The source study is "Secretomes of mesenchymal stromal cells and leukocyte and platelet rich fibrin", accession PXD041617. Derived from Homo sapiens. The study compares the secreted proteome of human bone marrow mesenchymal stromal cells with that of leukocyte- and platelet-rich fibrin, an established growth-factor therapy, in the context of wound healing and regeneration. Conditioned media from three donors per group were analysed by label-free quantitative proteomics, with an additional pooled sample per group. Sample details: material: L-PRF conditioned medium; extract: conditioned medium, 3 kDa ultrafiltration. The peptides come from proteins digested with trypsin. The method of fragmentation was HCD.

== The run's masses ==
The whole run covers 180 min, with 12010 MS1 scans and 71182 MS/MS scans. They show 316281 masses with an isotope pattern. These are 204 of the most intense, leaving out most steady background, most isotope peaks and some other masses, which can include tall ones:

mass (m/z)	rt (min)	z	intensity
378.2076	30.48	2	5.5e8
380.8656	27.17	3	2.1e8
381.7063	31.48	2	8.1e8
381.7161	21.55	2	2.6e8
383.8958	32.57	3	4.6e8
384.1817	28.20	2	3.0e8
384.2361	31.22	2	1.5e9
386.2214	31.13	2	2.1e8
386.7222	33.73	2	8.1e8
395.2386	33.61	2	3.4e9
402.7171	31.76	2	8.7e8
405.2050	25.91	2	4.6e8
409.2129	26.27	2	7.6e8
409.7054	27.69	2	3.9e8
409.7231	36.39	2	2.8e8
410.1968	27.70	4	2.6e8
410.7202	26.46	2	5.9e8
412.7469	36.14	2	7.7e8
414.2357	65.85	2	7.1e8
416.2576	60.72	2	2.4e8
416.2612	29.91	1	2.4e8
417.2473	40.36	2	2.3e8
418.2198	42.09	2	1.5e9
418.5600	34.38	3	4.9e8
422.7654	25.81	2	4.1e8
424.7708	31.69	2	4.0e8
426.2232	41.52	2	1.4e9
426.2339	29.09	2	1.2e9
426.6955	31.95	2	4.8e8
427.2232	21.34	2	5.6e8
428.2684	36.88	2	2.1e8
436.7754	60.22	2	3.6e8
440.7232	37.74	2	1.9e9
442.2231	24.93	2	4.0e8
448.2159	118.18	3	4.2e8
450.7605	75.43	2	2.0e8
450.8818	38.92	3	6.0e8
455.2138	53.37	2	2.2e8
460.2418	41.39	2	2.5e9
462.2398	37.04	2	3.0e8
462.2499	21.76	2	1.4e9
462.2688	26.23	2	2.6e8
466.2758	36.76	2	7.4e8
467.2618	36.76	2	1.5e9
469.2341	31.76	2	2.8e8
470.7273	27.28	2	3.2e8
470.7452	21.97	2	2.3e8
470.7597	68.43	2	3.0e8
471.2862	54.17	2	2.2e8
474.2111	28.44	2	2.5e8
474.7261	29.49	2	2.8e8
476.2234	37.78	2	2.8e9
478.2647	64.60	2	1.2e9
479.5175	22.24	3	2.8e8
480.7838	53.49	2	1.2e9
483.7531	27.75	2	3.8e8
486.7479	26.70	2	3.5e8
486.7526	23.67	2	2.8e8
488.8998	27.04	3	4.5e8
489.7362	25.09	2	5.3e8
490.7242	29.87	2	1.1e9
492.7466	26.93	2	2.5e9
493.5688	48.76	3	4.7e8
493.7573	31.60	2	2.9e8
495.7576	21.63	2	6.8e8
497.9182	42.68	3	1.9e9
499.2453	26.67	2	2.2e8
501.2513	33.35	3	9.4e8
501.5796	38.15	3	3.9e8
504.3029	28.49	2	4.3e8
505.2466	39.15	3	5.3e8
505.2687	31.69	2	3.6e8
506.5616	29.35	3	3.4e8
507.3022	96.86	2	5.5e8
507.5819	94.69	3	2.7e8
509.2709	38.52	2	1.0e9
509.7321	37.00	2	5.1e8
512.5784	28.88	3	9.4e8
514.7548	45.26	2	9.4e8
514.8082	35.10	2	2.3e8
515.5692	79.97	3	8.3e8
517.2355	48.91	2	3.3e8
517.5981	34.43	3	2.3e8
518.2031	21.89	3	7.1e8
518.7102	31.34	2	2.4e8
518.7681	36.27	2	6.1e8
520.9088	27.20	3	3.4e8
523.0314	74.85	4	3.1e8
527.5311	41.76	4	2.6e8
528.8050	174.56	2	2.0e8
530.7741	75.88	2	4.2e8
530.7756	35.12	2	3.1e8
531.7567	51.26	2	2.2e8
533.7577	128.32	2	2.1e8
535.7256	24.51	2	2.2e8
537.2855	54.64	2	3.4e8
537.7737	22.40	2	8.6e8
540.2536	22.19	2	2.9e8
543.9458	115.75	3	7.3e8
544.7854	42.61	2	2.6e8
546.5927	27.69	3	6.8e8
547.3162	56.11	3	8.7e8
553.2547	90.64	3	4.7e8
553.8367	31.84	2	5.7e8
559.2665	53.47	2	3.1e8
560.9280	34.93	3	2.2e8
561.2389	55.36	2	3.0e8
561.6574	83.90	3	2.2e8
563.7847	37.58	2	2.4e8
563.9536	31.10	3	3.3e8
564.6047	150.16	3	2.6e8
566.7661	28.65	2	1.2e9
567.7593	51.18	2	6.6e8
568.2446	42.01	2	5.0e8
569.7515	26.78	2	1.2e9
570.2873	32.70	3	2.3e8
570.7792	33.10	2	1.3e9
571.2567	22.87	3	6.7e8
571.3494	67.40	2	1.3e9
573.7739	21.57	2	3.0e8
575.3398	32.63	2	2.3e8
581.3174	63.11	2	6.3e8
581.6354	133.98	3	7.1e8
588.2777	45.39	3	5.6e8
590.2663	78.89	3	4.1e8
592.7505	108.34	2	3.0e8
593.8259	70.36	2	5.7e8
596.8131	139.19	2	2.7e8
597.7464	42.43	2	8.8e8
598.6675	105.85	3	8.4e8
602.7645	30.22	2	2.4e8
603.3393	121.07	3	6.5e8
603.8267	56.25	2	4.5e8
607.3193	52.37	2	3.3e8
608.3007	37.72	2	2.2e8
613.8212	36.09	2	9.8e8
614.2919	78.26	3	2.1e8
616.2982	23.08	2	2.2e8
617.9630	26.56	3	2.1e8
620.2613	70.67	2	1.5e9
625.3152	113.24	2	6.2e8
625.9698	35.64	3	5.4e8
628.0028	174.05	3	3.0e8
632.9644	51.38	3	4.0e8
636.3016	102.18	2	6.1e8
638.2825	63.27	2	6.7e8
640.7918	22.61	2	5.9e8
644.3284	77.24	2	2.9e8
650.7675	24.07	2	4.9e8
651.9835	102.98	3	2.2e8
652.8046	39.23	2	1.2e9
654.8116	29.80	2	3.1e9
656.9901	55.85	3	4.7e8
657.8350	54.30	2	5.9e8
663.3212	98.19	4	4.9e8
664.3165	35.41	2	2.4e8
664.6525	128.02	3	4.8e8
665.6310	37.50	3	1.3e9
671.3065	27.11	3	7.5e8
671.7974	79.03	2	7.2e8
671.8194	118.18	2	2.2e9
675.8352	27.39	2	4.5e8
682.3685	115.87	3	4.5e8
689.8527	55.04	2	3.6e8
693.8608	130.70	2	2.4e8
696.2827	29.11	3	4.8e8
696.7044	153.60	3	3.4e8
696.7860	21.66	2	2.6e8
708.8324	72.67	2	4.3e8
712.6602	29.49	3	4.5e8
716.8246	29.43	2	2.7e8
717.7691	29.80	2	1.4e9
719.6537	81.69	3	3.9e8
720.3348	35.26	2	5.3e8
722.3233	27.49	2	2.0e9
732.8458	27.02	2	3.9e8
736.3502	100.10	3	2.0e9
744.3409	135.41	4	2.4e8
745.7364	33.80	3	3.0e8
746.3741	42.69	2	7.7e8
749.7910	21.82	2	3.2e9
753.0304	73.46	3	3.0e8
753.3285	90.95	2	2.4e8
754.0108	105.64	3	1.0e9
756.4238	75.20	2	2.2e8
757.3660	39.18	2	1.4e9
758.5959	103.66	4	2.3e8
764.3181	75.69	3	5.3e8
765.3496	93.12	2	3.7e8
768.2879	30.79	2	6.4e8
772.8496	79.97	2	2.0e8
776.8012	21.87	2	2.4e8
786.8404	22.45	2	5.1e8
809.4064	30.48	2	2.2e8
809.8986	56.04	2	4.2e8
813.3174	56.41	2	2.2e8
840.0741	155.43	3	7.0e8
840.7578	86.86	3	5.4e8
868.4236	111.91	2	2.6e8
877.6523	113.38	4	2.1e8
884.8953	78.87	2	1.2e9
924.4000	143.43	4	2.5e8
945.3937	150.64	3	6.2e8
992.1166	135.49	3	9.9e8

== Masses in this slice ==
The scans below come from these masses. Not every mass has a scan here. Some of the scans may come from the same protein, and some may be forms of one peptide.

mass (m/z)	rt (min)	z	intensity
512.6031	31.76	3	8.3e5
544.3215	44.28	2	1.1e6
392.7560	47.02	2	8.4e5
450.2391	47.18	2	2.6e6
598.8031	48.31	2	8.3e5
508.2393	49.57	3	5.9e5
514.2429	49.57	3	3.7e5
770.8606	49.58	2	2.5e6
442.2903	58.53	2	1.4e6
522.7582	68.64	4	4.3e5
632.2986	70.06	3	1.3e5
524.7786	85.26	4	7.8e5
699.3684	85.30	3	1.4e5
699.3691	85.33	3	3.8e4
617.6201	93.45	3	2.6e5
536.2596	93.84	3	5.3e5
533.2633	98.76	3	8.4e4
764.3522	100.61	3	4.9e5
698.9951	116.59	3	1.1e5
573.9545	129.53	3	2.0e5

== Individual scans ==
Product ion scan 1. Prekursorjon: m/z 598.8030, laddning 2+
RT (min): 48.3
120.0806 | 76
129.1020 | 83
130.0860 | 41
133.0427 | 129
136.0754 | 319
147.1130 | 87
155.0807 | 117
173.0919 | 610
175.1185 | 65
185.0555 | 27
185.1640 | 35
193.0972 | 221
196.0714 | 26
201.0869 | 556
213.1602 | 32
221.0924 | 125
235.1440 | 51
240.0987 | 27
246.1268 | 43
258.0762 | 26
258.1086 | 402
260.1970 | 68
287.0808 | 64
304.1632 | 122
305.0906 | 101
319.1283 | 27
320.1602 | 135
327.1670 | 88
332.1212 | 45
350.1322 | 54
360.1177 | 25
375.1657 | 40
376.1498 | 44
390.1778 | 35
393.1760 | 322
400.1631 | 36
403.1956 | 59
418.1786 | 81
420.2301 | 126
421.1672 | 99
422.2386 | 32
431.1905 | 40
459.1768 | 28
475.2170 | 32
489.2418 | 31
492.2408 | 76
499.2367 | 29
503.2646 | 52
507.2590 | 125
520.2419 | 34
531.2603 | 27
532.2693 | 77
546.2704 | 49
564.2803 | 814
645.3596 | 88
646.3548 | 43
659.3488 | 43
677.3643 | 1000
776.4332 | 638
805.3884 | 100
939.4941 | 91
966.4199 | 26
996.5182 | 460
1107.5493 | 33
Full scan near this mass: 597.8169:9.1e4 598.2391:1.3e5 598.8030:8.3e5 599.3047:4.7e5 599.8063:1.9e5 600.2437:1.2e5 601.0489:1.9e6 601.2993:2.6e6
Best match: AEGYVIGSC(cam)IK
Confidence: 99%
Could also be: none
Source protein: Actin-related protein 3 (ACTR3, P61158) (or a close relative)
Explained peaks:
129.1020	y_1-H2O
130.0860	y_1-NH3
133.0427	immonium C(cam)
136.0754	immonium Y
147.1130	y_1
173.0919	a_2
185.1640	internal VI-CO
193.0972	internal GY-CO
201.0869	b_2
213.1602	internal VI
221.0924	internal GY
240.0987	b_3-H2O
258.1086	b_3
260.1970	y_2
287.0808	internal GSC(cam)-H2O
305.0906	internal GSC(cam)
320.1602	internal GYV
332.1212	internal EGY-H2O
350.1322	internal EGY
393.1760	a_4
418.1786	internal IGSC(cam)
420.2301	y_3
421.1672	b_4
507.2590	y_4
520.2419	b_5
546.2704	y_5-H2O
564.2803	y_5
659.3488	y_6-H2O
677.3643	y_6
776.4332	y_7
939.4941	y_8
996.5182	y_9
1107.5493	y_10-H2O

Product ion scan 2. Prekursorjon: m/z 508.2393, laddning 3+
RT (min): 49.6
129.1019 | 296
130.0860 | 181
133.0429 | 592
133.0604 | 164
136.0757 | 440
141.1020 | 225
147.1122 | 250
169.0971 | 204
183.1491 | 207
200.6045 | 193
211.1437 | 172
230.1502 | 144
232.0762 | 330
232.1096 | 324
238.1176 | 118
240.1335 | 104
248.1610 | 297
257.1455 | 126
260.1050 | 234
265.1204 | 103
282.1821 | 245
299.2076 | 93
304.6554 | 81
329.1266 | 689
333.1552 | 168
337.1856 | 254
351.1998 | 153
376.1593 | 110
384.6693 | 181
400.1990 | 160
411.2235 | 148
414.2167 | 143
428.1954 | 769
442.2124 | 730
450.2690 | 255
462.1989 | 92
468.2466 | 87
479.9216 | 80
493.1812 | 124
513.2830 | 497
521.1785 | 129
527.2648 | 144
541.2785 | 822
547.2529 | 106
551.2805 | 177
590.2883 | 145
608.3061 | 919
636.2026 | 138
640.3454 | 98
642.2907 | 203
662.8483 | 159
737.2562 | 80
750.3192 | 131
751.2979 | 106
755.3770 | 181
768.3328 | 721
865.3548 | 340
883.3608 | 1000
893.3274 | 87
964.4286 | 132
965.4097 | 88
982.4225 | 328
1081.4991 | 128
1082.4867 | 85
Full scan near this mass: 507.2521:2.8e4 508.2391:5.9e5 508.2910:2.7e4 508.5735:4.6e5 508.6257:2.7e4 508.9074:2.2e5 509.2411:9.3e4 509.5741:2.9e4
Best match: LPAC(cam)VVDC(cam)GT(-h2o)GYTK
Confidence: 90%
Could also be: none
Source protein: Actin-related protein 3 (ACTR3, P61158)
Explained peaks:
129.1019	y_1-H2O
130.0860	y_1-NH3
133.0429	immonium C(cam)
136.0757	immonium Y
141.1020	internal PA-CO
147.1122	y_1
169.0971	internal PA
183.1491	a_2
211.1437	b_2
230.1502	y_2-H2O
232.0762	internal AC(cam)
232.1096	internal C(cam)V-CO
248.1610	y_2
260.1050	internal C(cam)V
265.1204	internal YT
282.1821	b_3
304.6554	y_6++
329.1266	internal PAC(cam)
376.1593	y_7-NH3++
384.6693	y_7++
411.2235	y_3
414.2167	a_4
428.1954	internal PAC(cam)V
442.2124	b_4
468.2466	y_4
513.2830	a_5
527.2648	internal PAC(cam)VV
541.2785	b_5
551.2805	y_5
590.2883	y_6-H2O
608.3061	y_6
640.3454	b_6
642.2907	internal PAC(cam)VVD
750.3192	y_7-H2O
751.2979	y_7-NH3
755.3770	b_7
768.3328	y_7
865.3548	y_8-H2O
883.3608	y_8
964.4286	y_9-H2O
965.4097	y_9-NH3
982.4225	y_9
1081.4991	y_10

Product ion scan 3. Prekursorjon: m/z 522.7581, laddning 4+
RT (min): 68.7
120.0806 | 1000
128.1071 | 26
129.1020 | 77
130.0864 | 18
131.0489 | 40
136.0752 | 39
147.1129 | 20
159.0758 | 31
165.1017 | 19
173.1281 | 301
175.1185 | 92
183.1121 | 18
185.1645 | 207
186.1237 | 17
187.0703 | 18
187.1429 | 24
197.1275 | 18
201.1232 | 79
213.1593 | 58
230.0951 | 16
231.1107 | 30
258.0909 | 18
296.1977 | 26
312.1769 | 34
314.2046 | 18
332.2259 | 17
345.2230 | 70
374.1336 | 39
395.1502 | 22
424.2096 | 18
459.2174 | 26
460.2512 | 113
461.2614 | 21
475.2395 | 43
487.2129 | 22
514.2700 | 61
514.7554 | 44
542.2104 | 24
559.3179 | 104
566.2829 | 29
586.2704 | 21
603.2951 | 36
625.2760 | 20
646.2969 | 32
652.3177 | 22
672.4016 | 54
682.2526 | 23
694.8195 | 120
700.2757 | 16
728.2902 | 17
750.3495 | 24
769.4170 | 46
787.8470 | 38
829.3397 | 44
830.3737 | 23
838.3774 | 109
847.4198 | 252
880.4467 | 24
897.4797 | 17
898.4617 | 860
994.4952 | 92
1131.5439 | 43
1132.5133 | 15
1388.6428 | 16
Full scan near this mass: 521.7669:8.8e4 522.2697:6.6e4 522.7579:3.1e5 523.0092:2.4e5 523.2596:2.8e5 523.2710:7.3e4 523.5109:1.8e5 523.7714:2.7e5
Best match: VLTVTGEPC(cam)HFPFQYHR
Confidence: 99%
Could also be: none
Source protein: Coagulation factor XII (F12, P00748)
Explained peaks:
120.0806	immonium F
136.0752	immonium Y
159.0758	internal TG
173.1281	internal TV-CO
175.1185	y_1
183.1121	internal TV-H2O
185.1645	a_2
187.0703	internal GE
201.1232	internal TV
213.1593	b_2
230.0951	internal PC(cam)-CO
258.0909	internal PC(cam)
296.1977	b_3-H2O
312.1769	y_2
314.2046	b_3
395.1502	internal PC(cam)H
424.2096	y_6++
475.2395	y_3
566.2829	y_8++
586.2704	y_4-NH3
603.2951	y_4
646.2969	y_9++
694.8195	y_10++
750.3495	y_11-H2O++
787.8470	y_12++
838.3774	y_13++
847.4198	y_6
994.4952	y_7
1131.5439	y_8
1388.6428	y_10

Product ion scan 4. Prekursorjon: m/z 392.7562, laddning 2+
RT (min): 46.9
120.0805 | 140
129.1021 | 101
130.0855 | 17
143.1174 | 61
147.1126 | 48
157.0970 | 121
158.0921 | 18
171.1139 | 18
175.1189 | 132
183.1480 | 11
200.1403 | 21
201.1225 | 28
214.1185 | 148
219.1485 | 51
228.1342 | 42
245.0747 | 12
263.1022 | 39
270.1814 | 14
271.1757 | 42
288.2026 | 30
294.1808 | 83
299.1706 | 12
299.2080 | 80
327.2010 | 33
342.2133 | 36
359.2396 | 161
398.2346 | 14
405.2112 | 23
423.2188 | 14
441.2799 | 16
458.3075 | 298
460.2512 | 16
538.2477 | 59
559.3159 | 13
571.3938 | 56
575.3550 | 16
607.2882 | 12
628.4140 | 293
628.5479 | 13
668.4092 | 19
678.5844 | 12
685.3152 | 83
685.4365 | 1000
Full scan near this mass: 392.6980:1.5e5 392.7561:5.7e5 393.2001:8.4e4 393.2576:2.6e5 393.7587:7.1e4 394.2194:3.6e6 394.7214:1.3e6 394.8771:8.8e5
Best match: VGGLVALR
Confidence: 99%
Could also be: none
Source protein: Coagulation factor XII (F12, P00748)
Explained peaks:
129.1021	a_2
143.1174	internal GL-CO
157.0970	b_2
158.0921	y_1-NH3
171.1139	internal GL
175.1189	y_1
214.1185	b_3
228.1342	internal GGL
270.1814	internal GLV
271.1757	y_2-NH3
288.2026	y_2
299.2080	a_4
327.2010	b_4
342.2133	y_3-NH3
359.2396	y_3
441.2799	y_4-NH3
458.3075	y_4
571.3938	y_5
628.4140	y_6
668.4092	y_7-NH3
685.4365	y_7

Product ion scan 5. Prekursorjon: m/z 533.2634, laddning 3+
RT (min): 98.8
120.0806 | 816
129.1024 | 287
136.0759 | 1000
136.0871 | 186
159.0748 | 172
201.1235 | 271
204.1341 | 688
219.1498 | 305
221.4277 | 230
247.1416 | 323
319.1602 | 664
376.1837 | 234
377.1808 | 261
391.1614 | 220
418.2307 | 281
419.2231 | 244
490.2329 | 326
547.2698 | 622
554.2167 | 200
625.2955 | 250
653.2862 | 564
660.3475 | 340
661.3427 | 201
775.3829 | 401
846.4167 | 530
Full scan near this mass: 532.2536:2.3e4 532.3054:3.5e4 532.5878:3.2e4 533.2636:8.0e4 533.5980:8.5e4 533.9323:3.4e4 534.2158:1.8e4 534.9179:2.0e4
Best match: VFENYVADIEVDGK
Confidence: 99%
Could also be: none
Source protein: Transforming protein RhoA (RHOA, P61586) (or a close relative)
Explained peaks:
120.0806	immonium F
129.1024	y_1-H2O
136.0759	immonium Y
204.1341	y_2
219.1498	a_2
247.1416	b_2
319.1602	y_3
376.1837	b_3
377.1808	internal NYV
391.1614	internal FEN
418.2307	y_4
490.2329	b_4
547.2698	y_5
625.2955	a_5
653.2862	b_5
660.3475	y_6
775.3829	y_7
846.4167	y_8

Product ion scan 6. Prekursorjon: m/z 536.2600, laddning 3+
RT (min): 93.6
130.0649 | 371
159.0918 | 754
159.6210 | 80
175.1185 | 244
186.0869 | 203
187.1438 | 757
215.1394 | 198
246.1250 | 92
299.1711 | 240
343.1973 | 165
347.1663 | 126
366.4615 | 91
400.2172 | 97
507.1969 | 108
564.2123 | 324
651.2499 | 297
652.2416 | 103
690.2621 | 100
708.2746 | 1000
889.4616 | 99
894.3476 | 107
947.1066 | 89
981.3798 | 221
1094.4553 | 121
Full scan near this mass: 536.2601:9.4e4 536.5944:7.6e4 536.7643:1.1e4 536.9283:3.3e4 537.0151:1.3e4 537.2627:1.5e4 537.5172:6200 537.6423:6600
Best match: TLQGIISWGSGC(cam)GDR
Confidence: 99%
Could also be: none
Source protein: Coagulation factor XII (F12, P00748)
Explained peaks:
159.0918	immonium W
175.1185	y_1
186.0869	internal QG
187.1438	a_2
215.1394	b_2
299.1711	internal LQG
343.1973	b_3
347.1663	y_3
400.2172	b_4
507.1969	y_4
564.2123	y_5
651.2499	y_6
690.2621	y_7-H2O
708.2746	y_7
894.3476	y_8
981.3798	y_9
1094.4553	y_10

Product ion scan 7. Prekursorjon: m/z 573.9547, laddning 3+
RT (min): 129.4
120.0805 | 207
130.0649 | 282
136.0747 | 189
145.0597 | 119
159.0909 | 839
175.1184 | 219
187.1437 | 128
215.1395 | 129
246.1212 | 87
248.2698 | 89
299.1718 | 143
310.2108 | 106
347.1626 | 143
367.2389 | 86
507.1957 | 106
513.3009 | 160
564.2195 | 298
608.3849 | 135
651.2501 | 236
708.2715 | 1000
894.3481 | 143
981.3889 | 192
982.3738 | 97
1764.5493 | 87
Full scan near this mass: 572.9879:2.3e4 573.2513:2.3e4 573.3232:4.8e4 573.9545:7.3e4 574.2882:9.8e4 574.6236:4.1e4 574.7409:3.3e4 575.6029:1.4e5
Against scan 6, this peptide measures about 113.08 Da heavier. Recurring here: scan 6's y_1, y_3, y_4, y_5, y_6, y_7, y_8 and y_9. Shifted by that mass: scan 6's b_4 to 513.3009 (b_5 here).
Best match: LTLQGIISWGSGC(cam)GDR
Confidence: 99%
Could also be: none
Source protein: Coagulation factor XII (F12, P00748)
Explained peaks:
145.0597	internal GS
159.0909	immonium W
175.1184	y_1
187.1437	a_2
215.1395	b_2
299.1718	internal LQG
310.2108	b_3-H2O
347.1626	y_3
507.1957	y_4
513.3009	b_5
564.2195	y_5
651.2501	y_6
708.2715	y_7
894.3481	y_8
981.3889	y_9

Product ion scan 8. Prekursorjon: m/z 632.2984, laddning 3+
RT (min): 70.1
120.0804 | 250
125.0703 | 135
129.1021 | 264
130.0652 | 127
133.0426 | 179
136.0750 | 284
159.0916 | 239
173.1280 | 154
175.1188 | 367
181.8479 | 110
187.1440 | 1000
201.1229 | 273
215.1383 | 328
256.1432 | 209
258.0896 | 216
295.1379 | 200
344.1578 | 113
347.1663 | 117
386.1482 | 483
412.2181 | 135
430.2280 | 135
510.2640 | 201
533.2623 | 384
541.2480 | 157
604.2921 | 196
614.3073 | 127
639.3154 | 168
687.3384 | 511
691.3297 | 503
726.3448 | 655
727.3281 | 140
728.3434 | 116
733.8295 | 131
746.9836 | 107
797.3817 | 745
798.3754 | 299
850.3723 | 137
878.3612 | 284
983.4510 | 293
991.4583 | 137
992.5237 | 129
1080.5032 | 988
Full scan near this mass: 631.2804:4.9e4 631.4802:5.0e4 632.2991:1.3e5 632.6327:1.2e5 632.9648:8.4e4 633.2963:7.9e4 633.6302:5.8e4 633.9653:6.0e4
Best match: TLSGAPC(cam)QPWASEATYR
Confidence: 99%
Could also be: none
Source protein: Coagulation factor XII (F12, P00748)
Explained peaks:
133.0426	immonium C(cam)
136.0750	immonium Y
159.0916	immonium W
173.1280	internal LS-CO
175.1188	y_1
187.1440	a_2
201.1229	internal LS
215.1383	b_2
258.0896	internal PC(cam)
386.1482	internal PC(cam)Q
412.2181	b_5-H2O
430.2280	b_5
510.2640	y_4
639.3154	y_5
726.3448	y_6
797.3817	y_7
983.4510	y_8
1080.5032	y_9

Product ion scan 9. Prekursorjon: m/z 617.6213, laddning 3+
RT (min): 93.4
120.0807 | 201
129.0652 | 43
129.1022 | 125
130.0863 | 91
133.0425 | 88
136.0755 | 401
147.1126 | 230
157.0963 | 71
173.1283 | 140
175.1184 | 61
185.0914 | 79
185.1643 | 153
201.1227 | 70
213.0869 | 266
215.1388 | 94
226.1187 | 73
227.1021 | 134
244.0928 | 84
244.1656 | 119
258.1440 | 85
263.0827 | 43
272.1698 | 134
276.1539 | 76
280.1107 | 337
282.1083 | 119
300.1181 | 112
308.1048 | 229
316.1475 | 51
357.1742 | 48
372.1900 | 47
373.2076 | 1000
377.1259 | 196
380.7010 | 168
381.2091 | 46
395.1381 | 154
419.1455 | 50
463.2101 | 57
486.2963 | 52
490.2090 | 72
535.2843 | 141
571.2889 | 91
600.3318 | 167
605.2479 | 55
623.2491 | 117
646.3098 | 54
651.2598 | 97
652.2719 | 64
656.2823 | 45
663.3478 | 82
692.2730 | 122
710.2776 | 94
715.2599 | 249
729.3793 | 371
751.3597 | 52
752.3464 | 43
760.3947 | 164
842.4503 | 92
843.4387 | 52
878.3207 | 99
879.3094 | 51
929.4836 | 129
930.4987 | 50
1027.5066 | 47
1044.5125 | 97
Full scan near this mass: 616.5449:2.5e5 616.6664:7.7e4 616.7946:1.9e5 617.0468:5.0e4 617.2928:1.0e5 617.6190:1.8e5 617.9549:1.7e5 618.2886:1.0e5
Best match: C(cam)FSIDSPDSLENIPEK
Confidence: 99%
Could also be: none
Source protein: Transforming protein RhoA (RHOA, P61586) (or a close relative)
Explained peaks:
120.0807	immonium F
129.1022	y_1-H2O
130.0863	y_1-NH3
133.0425	a_1
147.1126	y_1
157.0963	internal SP-CO
173.1283	internal SI-CO
185.0914	internal SP
201.1227	internal SI
213.0869	internal PD
227.1021	internal PE
244.0928	internal EN
258.1440	y_2-H2O
276.1539	y_2
280.1107	a_2
282.1083	internal DSP-H2O
300.1181	internal DSP
308.1048	b_2
316.1475	internal SID
357.1742	internal LEN
373.2076	y_3
377.1259	b_3-H2O
395.1381	b_3
486.2963	y_4
490.2090	b_4-H2O
571.2889	y_10++
600.3318	y_5
605.2479	b_5-H2O
623.2491	b_5
656.2823	internal PDSLEN
692.2730	b_6-H2O
710.2776	b_6
729.3793	y_6
842.4503	y_7
929.4836	y_8
1027.5066	y_9-NH3
1044.5125	y_9

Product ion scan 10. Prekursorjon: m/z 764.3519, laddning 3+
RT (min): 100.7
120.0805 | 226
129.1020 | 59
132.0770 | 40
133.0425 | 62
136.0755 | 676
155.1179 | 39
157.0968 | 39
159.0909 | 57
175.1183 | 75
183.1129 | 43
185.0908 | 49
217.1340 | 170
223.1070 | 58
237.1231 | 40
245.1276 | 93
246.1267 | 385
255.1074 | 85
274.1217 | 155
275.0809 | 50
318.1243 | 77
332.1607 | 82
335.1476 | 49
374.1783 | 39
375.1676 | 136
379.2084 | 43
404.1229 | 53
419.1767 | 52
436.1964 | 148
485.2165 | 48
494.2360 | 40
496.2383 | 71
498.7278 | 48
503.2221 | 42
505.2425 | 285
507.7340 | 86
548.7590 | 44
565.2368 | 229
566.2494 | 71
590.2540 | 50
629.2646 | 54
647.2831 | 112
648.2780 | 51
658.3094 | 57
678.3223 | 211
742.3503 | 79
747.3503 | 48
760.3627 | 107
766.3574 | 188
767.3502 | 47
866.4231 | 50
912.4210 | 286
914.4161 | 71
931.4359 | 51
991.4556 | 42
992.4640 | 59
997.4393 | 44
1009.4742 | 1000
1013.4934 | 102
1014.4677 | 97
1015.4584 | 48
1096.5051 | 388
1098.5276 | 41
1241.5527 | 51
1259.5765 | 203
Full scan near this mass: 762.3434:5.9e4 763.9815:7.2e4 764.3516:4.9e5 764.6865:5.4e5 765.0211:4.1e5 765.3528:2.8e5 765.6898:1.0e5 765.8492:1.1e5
Best match: C(cam)LTQSGINGTYSPFSLETC(cam)R
Confidence: 99%
Could also be: none
Source protein: Grancalcin (GCA, P28676)
Explained peaks:
120.0805	immonium F
133.0425	a_1
136.0755	immonium Y
157.0968	internal SP-CO
175.1183	y_1
185.0908	internal SP
217.1340	internal PF-CO
245.1276	internal PF
246.1267	a_2
274.1217	b_2
318.1243	y_2-NH3
332.1607	internal SPF
335.1476	y_2
374.1783	y_6-H2O++
375.1676	b_3
419.1767	y_3-NH3
436.1964	y_3
485.2165	b_4-H2O
496.2383	y_8-H2O++
503.2221	b_4
505.2425	y_8++
548.7590	y_9++
565.2368	y_4
590.2540	b_5
629.2646	b_6-H2O
647.2831	b_6
678.3223	y_5
742.3503	b_7-H2O
747.3503	y_6-H2O
760.3627	b_7
912.4210	y_7
914.4161	b_9-NH3
931.4359	b_9
991.4556	y_8-H2O
992.4640	y_8-NH3
1009.4742	y_8
1014.4677	b_10-H2O
1015.4584	b_10-NH3
1096.5051	y_9
1241.5527	y_10-H2O
1259.5765	y_10

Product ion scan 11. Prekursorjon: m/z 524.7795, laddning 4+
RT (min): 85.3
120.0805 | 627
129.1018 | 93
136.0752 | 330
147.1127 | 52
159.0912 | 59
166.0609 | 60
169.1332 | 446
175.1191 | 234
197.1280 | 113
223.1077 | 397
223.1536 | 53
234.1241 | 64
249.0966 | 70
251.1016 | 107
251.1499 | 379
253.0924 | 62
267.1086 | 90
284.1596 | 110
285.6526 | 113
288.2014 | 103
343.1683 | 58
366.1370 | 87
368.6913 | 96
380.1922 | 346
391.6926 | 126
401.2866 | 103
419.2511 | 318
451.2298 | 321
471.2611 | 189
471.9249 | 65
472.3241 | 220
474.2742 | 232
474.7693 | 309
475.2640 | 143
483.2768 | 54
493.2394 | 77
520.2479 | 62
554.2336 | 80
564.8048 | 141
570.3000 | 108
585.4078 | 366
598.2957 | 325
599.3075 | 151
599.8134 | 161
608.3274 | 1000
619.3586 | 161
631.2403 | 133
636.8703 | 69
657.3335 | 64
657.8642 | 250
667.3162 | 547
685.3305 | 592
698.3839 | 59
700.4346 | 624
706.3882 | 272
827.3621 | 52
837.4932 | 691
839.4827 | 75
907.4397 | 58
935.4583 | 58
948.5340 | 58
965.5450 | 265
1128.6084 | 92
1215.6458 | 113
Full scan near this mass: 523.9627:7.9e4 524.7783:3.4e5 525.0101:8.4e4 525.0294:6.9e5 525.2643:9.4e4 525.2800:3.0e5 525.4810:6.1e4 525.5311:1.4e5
Best match: LHEAFSPVSYQHDLALLR
Confidence: 99%
Could also be: none
Source protein: Coagulation factor XII (F12, P00748)
Explained peaks:
120.0805	immonium F
136.0752	immonium Y
169.1332	internal PV-CO
175.1191	y_1
197.1280	internal PV
223.1077	internal SY-CO
223.1536	a_2
249.0966	internal HE-H2O
251.1016	internal SY
251.1499	b_2
253.0924	internal HD
267.1086	internal HE
284.1596	internal SPV
288.2014	y_2
343.1683	b_6++
380.1922	b_3
391.6926	b_7++
401.2866	y_3
419.2511	y_7++
451.2298	b_4
471.2611	y_12+++
472.3241	y_4
474.2742	y_8-H2O++
474.7693	y_8-NH3++
483.2768	y_8++
570.3000	a_5
585.4078	y_5
598.2957	b_5
599.8134	y_10-NH3++
608.3274	y_10++
657.3335	a_6
657.8642	y_11++
667.3162	b_6-H2O
685.3305	b_6
700.4346	y_6
706.3882	y_12++
837.4932	y_7
948.5340	y_8-NH3
965.5450	y_8
1128.6084	y_9
1215.6458	y_10

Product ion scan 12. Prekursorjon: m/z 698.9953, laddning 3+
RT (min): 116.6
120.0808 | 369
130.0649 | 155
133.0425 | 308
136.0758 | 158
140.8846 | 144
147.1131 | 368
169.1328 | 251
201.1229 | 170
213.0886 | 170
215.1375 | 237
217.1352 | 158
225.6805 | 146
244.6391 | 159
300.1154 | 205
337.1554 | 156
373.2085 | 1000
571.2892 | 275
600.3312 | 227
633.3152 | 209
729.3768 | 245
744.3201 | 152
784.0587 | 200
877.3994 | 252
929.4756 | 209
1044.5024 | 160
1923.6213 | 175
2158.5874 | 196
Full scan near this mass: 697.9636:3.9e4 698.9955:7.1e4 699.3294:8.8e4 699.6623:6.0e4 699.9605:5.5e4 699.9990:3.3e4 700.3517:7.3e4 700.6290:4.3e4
Relative to scan 9, the neutral mass is about 244.12 Da heavier. Shared peaks include that scan's y_1, y_3, y_5, y_6, y_8, y_9 and y_10++.
Best match: LMC(cam)FSIDSPDSLENIPEK
Confidence: 90%
Could also be: none
Source protein: Transforming protein RhoA (RHOA, P61586) (or a close relative)
Explained peaks:
120.0808	immonium F
133.0425	immonium C(cam)
147.1131	y_1
201.1229	internal SI
213.0886	internal PD
217.1352	a_2
373.2085	y_3
571.2892	y_10++
600.3312	y_5
729.3768	y_6
929.4756	y_8
1044.5024	y_9

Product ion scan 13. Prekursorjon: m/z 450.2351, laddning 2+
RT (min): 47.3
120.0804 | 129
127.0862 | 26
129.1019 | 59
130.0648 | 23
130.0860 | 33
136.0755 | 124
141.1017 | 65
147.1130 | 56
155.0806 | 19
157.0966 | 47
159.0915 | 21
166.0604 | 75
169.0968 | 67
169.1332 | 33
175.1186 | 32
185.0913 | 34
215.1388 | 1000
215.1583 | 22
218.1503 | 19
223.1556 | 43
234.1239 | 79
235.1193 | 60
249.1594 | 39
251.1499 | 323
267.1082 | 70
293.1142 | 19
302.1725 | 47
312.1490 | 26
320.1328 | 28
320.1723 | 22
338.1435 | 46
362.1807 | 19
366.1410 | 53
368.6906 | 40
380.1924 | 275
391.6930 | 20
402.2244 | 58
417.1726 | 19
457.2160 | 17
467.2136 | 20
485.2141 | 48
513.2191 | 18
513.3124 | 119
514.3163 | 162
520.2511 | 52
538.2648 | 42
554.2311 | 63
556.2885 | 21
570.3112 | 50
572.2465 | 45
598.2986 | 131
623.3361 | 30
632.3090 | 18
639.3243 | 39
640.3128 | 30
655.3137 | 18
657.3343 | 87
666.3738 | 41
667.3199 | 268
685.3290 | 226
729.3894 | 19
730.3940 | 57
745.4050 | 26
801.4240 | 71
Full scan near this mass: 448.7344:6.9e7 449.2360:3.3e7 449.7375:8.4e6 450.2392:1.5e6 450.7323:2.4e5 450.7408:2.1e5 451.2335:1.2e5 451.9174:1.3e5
Compared with scan 11, the neutral mass is about 1196.63 Da lighter. Recurring here: scan 11's b_2, b_3, b_5, b_6 and b_7++.
Best match: LHEAFSPV
Confidence: 95%
Could also be: none
Source protein: Coagulation factor XII (F12, P00748)
Explained peaks:
120.0804	immonium F
157.0966	internal SP-CO
185.0913	internal SP
215.1388	y_2
223.1556	a_2
251.1499	b_2
267.1082	internal HE
302.1725	y_3
320.1328	internal HEA-H2O
338.1435	internal HEA
362.1807	b_3-H2O
380.1924	b_3
391.6930	b_7++
485.2141	internal HEAF
598.2986	b_5
657.3343	a_6
667.3199	b_6-H2O
685.3290	b_6

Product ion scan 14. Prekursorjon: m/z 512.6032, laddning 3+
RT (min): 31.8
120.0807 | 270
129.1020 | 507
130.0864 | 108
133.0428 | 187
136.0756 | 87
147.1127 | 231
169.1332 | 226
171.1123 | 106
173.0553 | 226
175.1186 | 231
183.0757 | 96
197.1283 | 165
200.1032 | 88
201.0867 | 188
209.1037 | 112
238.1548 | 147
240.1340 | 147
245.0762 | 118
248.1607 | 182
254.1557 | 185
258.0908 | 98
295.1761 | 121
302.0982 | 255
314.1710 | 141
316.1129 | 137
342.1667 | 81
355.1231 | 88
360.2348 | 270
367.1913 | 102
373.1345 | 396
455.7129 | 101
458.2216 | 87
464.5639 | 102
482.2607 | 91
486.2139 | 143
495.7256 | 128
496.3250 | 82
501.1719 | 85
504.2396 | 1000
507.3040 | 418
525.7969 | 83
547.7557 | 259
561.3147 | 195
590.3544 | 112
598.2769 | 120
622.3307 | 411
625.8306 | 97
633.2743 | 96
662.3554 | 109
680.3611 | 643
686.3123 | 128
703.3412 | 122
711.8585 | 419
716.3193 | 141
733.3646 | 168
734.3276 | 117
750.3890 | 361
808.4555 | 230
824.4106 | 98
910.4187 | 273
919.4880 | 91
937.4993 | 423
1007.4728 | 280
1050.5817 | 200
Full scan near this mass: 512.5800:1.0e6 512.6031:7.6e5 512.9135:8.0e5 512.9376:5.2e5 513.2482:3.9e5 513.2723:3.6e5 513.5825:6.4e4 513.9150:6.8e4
Best match: IGDEAIEKPTYATK
Confidence: 99%
Could also be: none
Source protein: Actin-related protein 3 (ACTR3, P61158)
Explained peaks:
129.1020	y_1-H2O
130.0864	y_1-NH3
136.0756	immonium Y
147.1127	y_1
171.1123	b_2
248.1607	y_2
302.0982	internal GDE
314.1710	internal EAI
316.1129	internal DEA
373.1345	internal GDEA
458.2216	a_5
482.2607	y_4
486.2139	b_5
525.7969	y_9++
561.3147	y_10++
625.8306	y_11++
662.3554	y_6-H2O
680.3611	y_6
703.3412	y_13-NH3++
711.8585	y_13++
808.4555	y_7
919.4880	y_8-H2O
937.4993	y_8
1050.5817	y_9

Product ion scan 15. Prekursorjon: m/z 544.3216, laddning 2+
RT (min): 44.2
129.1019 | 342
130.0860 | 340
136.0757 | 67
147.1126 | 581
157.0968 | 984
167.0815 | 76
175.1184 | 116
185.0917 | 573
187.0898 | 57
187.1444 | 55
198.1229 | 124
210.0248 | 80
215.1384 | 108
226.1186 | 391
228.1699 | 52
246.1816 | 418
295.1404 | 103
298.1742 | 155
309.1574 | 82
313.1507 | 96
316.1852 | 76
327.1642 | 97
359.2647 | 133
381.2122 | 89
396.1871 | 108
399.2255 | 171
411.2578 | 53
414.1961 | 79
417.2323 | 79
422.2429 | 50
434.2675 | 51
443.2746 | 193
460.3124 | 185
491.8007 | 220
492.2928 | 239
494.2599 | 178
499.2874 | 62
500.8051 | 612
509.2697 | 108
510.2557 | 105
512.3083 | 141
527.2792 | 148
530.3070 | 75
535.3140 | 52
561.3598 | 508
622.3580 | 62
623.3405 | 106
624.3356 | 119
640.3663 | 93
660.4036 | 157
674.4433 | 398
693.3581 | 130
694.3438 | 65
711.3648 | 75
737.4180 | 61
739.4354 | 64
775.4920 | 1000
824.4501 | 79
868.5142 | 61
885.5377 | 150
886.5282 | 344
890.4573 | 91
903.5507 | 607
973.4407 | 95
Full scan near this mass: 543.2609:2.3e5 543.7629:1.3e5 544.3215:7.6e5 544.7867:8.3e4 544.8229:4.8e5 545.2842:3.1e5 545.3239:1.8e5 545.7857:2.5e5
Best match: SPQTLTTIVK
Confidence: 99%
Could also be: none
Source protein: Grancalcin (GCA, P28676)
Explained peaks:
129.1019	y_1-H2O
130.0860	y_1-NH3
147.1126	y_1
157.0968	a_2
167.0815	b_2-H2O
185.0917	b_2
187.1444	internal TL-CO
198.1229	internal PQ-CO
215.1384	internal TL
226.1186	internal PQ
228.1699	y_2-H2O
246.1816	y_2
295.1404	b_3-H2O
298.1742	internal TLT-H2O
309.1574	internal PQT-H2O
313.1507	b_3
316.1852	internal TLT
327.1642	internal PQT
359.2647	y_3
396.1871	b_4-H2O
414.1961	b_4
417.2323	internal TLTT
443.2746	y_8-H2O++
460.3124	y_4
491.8007	y_9-H2O++
492.2928	y_9-NH3++
499.2874	a_5
500.8051	y_9++
509.2697	b_5-H2O
510.2557	b_5-NH3
527.2792	b_5
535.3140	p-H2O++
561.3598	y_5
674.4433	y_6
711.3648	b_7-H2O
775.4920	y_7
824.4501	b_8-H2O
885.5377	y_8-H2O
886.5282	y_8-NH3
903.5507	y_8

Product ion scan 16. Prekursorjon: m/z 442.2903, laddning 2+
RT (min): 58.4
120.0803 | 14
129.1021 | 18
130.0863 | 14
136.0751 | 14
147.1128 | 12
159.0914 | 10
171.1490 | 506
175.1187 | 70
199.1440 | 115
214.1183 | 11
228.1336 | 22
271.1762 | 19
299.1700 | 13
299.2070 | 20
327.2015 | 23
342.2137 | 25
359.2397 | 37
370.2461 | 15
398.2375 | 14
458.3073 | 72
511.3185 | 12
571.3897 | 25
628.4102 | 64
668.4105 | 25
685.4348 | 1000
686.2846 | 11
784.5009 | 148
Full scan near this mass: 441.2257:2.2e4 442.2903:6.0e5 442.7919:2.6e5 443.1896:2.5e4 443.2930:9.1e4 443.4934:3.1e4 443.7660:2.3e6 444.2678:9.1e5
Against scan 4, this peptide measures about 99.07 Da heavier. The peaks in common include that scan's y_1, y_3, y_4, y_5, y_6 and y_7.
Best match: VVGGLVALR
Confidence: 99%
Could also be: none
Source protein: Coagulation factor XII (F12, P00748)
Explained peaks:
171.1490	a_2
175.1187	y_1
199.1440	b_2
214.1183	internal VGG
228.1336	internal GGL
271.1762	y_2-NH3
327.2015	internal VGGL
342.2137	y_3-NH3
359.2397	y_3
458.3073	y_4
571.3897	y_5
628.4102	y_6
668.4105	y_7-NH3
685.4348	y_7
784.5009	y_8

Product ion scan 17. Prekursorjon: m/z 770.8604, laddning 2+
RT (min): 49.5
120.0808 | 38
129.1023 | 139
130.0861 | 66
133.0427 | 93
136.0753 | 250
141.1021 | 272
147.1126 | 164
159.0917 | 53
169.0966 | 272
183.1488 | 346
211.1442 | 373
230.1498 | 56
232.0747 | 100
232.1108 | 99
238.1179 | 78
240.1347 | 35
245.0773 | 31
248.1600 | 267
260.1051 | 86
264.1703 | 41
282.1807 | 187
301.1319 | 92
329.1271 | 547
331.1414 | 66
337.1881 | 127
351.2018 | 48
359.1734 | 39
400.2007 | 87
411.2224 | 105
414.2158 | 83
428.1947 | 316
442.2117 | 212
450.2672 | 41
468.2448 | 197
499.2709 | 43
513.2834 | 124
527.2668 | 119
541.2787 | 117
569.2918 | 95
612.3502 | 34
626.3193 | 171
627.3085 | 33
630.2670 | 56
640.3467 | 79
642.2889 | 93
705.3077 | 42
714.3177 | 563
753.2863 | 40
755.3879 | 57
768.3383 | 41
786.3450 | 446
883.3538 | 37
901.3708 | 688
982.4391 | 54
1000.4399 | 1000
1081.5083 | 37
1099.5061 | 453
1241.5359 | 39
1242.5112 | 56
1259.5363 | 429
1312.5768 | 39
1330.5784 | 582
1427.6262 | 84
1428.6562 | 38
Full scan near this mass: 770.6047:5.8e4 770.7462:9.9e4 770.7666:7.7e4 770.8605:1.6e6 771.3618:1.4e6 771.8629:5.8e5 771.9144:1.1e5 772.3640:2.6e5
Against scan 2, the neutral mass is about 18.01 Da heavier. The peaks in common include that scan's b_3, b_4, b_5, b_6, y_1, y_2, y_3 and y_4. Shifted by that mass: scan 2's y_5 to 569.2918, y_6 to 626.3193, y_7 to 786.3450, y_8 to 901.3708, y_9 to 1000.4399.
Best match: LPAC(cam)VVDC(cam)GTGYTK
Confidence: 99%
Could also be: none
Source protein: Actin-related protein 3 (ACTR3, P61158)
Explained peaks:
129.1023	y_1-H2O
130.0861	y_1-NH3
133.0427	immonium C(cam)
136.0753	immonium Y
141.1021	internal PA-CO
147.1126	y_1
169.0966	internal PA
183.1488	a_2
211.1442	b_2
230.1498	y_2-H2O
232.0747	internal AC(cam)
232.1108	internal C(cam)V-CO
248.1600	y_2
260.1051	internal C(cam)V
264.1703	b_3-H2O
282.1807	b_3
329.1271	internal PAC(cam)
331.1414	internal AC(cam)V
359.1734	internal C(cam)VV
411.2224	y_3
414.2158	a_4
428.1947	internal PAC(cam)V
442.2117	b_4
468.2448	y_4
513.2834	a_5
527.2668	internal PAC(cam)VV
541.2787	b_5
569.2918	y_5
612.3502	a_6
626.3193	y_6
630.2670	y_11++
640.3467	b_6
642.2889	internal PAC(cam)VVD
705.3077	y_13-H2O++
714.3177	y_13++
768.3383	y_7-H2O
786.3450	y_7
883.3538	y_8-H2O
901.3708	y_8
1000.4399	y_9
1099.5061	y_10
1241.5359	y_11-H2O
1242.5112	y_11-NH3
1259.5363	y_11
1330.5784	y_12
1427.6262	y_13

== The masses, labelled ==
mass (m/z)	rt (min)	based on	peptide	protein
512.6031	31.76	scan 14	IGDEAIEKPTYATK	ACTR3
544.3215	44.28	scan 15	SPQTLTTIVK	GCA
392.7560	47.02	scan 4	VGGLVALR	F12
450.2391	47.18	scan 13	LHEAFSPV	F12
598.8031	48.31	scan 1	AEGYVIGSC(cam)IK	ACTR3 (or a close relative)
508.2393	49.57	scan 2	LPAC(cam)VVDC(cam)GT(-h2o)GYTK	ACTR3
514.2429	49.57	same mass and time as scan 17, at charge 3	LPAC(cam)VVDC(cam)GTGYTK	ACTR3
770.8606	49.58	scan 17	LPAC(cam)VVDC(cam)GTGYTK	ACTR3
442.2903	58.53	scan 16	VVGGLVALR	F12
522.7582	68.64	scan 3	VLTVTGEPC(cam)HFPFQYHR	F12
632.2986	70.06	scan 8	TLSGAPC(cam)QPWASEATYR	F12
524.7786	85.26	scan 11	LHEAFSPVSYQHDLALLR	F12
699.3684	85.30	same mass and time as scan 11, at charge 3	LHEAFSPVSYQHDLALLR	F12
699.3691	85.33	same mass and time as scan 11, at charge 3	LHEAFSPVSYQHDLALLR	F12
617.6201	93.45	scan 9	C(cam)FSIDSPDSLENIPEK	RHOA (or a close relative)
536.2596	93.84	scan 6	TLQGIISWGSGC(cam)GDR	F12
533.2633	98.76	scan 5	VFENYVADIEVDGK	RHOA (or a close relative)
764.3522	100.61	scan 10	C(cam)LTQSGINGTYSPFSLETC(cam)R	GCA
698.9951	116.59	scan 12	LMC(cam)FSIDSPDSLENIPEK	RHOA (or a close relative)
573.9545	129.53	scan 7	LTLQGIISWGSGC(cam)GDR	F12

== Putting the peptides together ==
- Scans 1, 2, 14 and 17: 3 peptides of Actin-related protein 3 (ACTR3, P61158). These scans cover residues 5-18, 62-75 and 181-191 of its 418 residues. 1 of the peptides could also come from a close relative.
- Scans 3, 4, 6, 7, 8, 11, 13 and 16: 8 peptides of Coagulation factor XII (F12, P00748). These scans cover residues 39-55, 232-248, 373-381, 449-466 and 578-593 of its 615 residues.
- Scans 5, 9 and 12: 3 peptides of Transforming protein RhoA (RHOA, P61586). These scans cover residues 38-51 and 81-98 of its 193 residues. Each could also come from a close relative.
- Scans 10 and 15: 2 peptides of Grancalcin (GCA, P28676). These scans cover residues 76-95 and 156-165 of its 217 residues.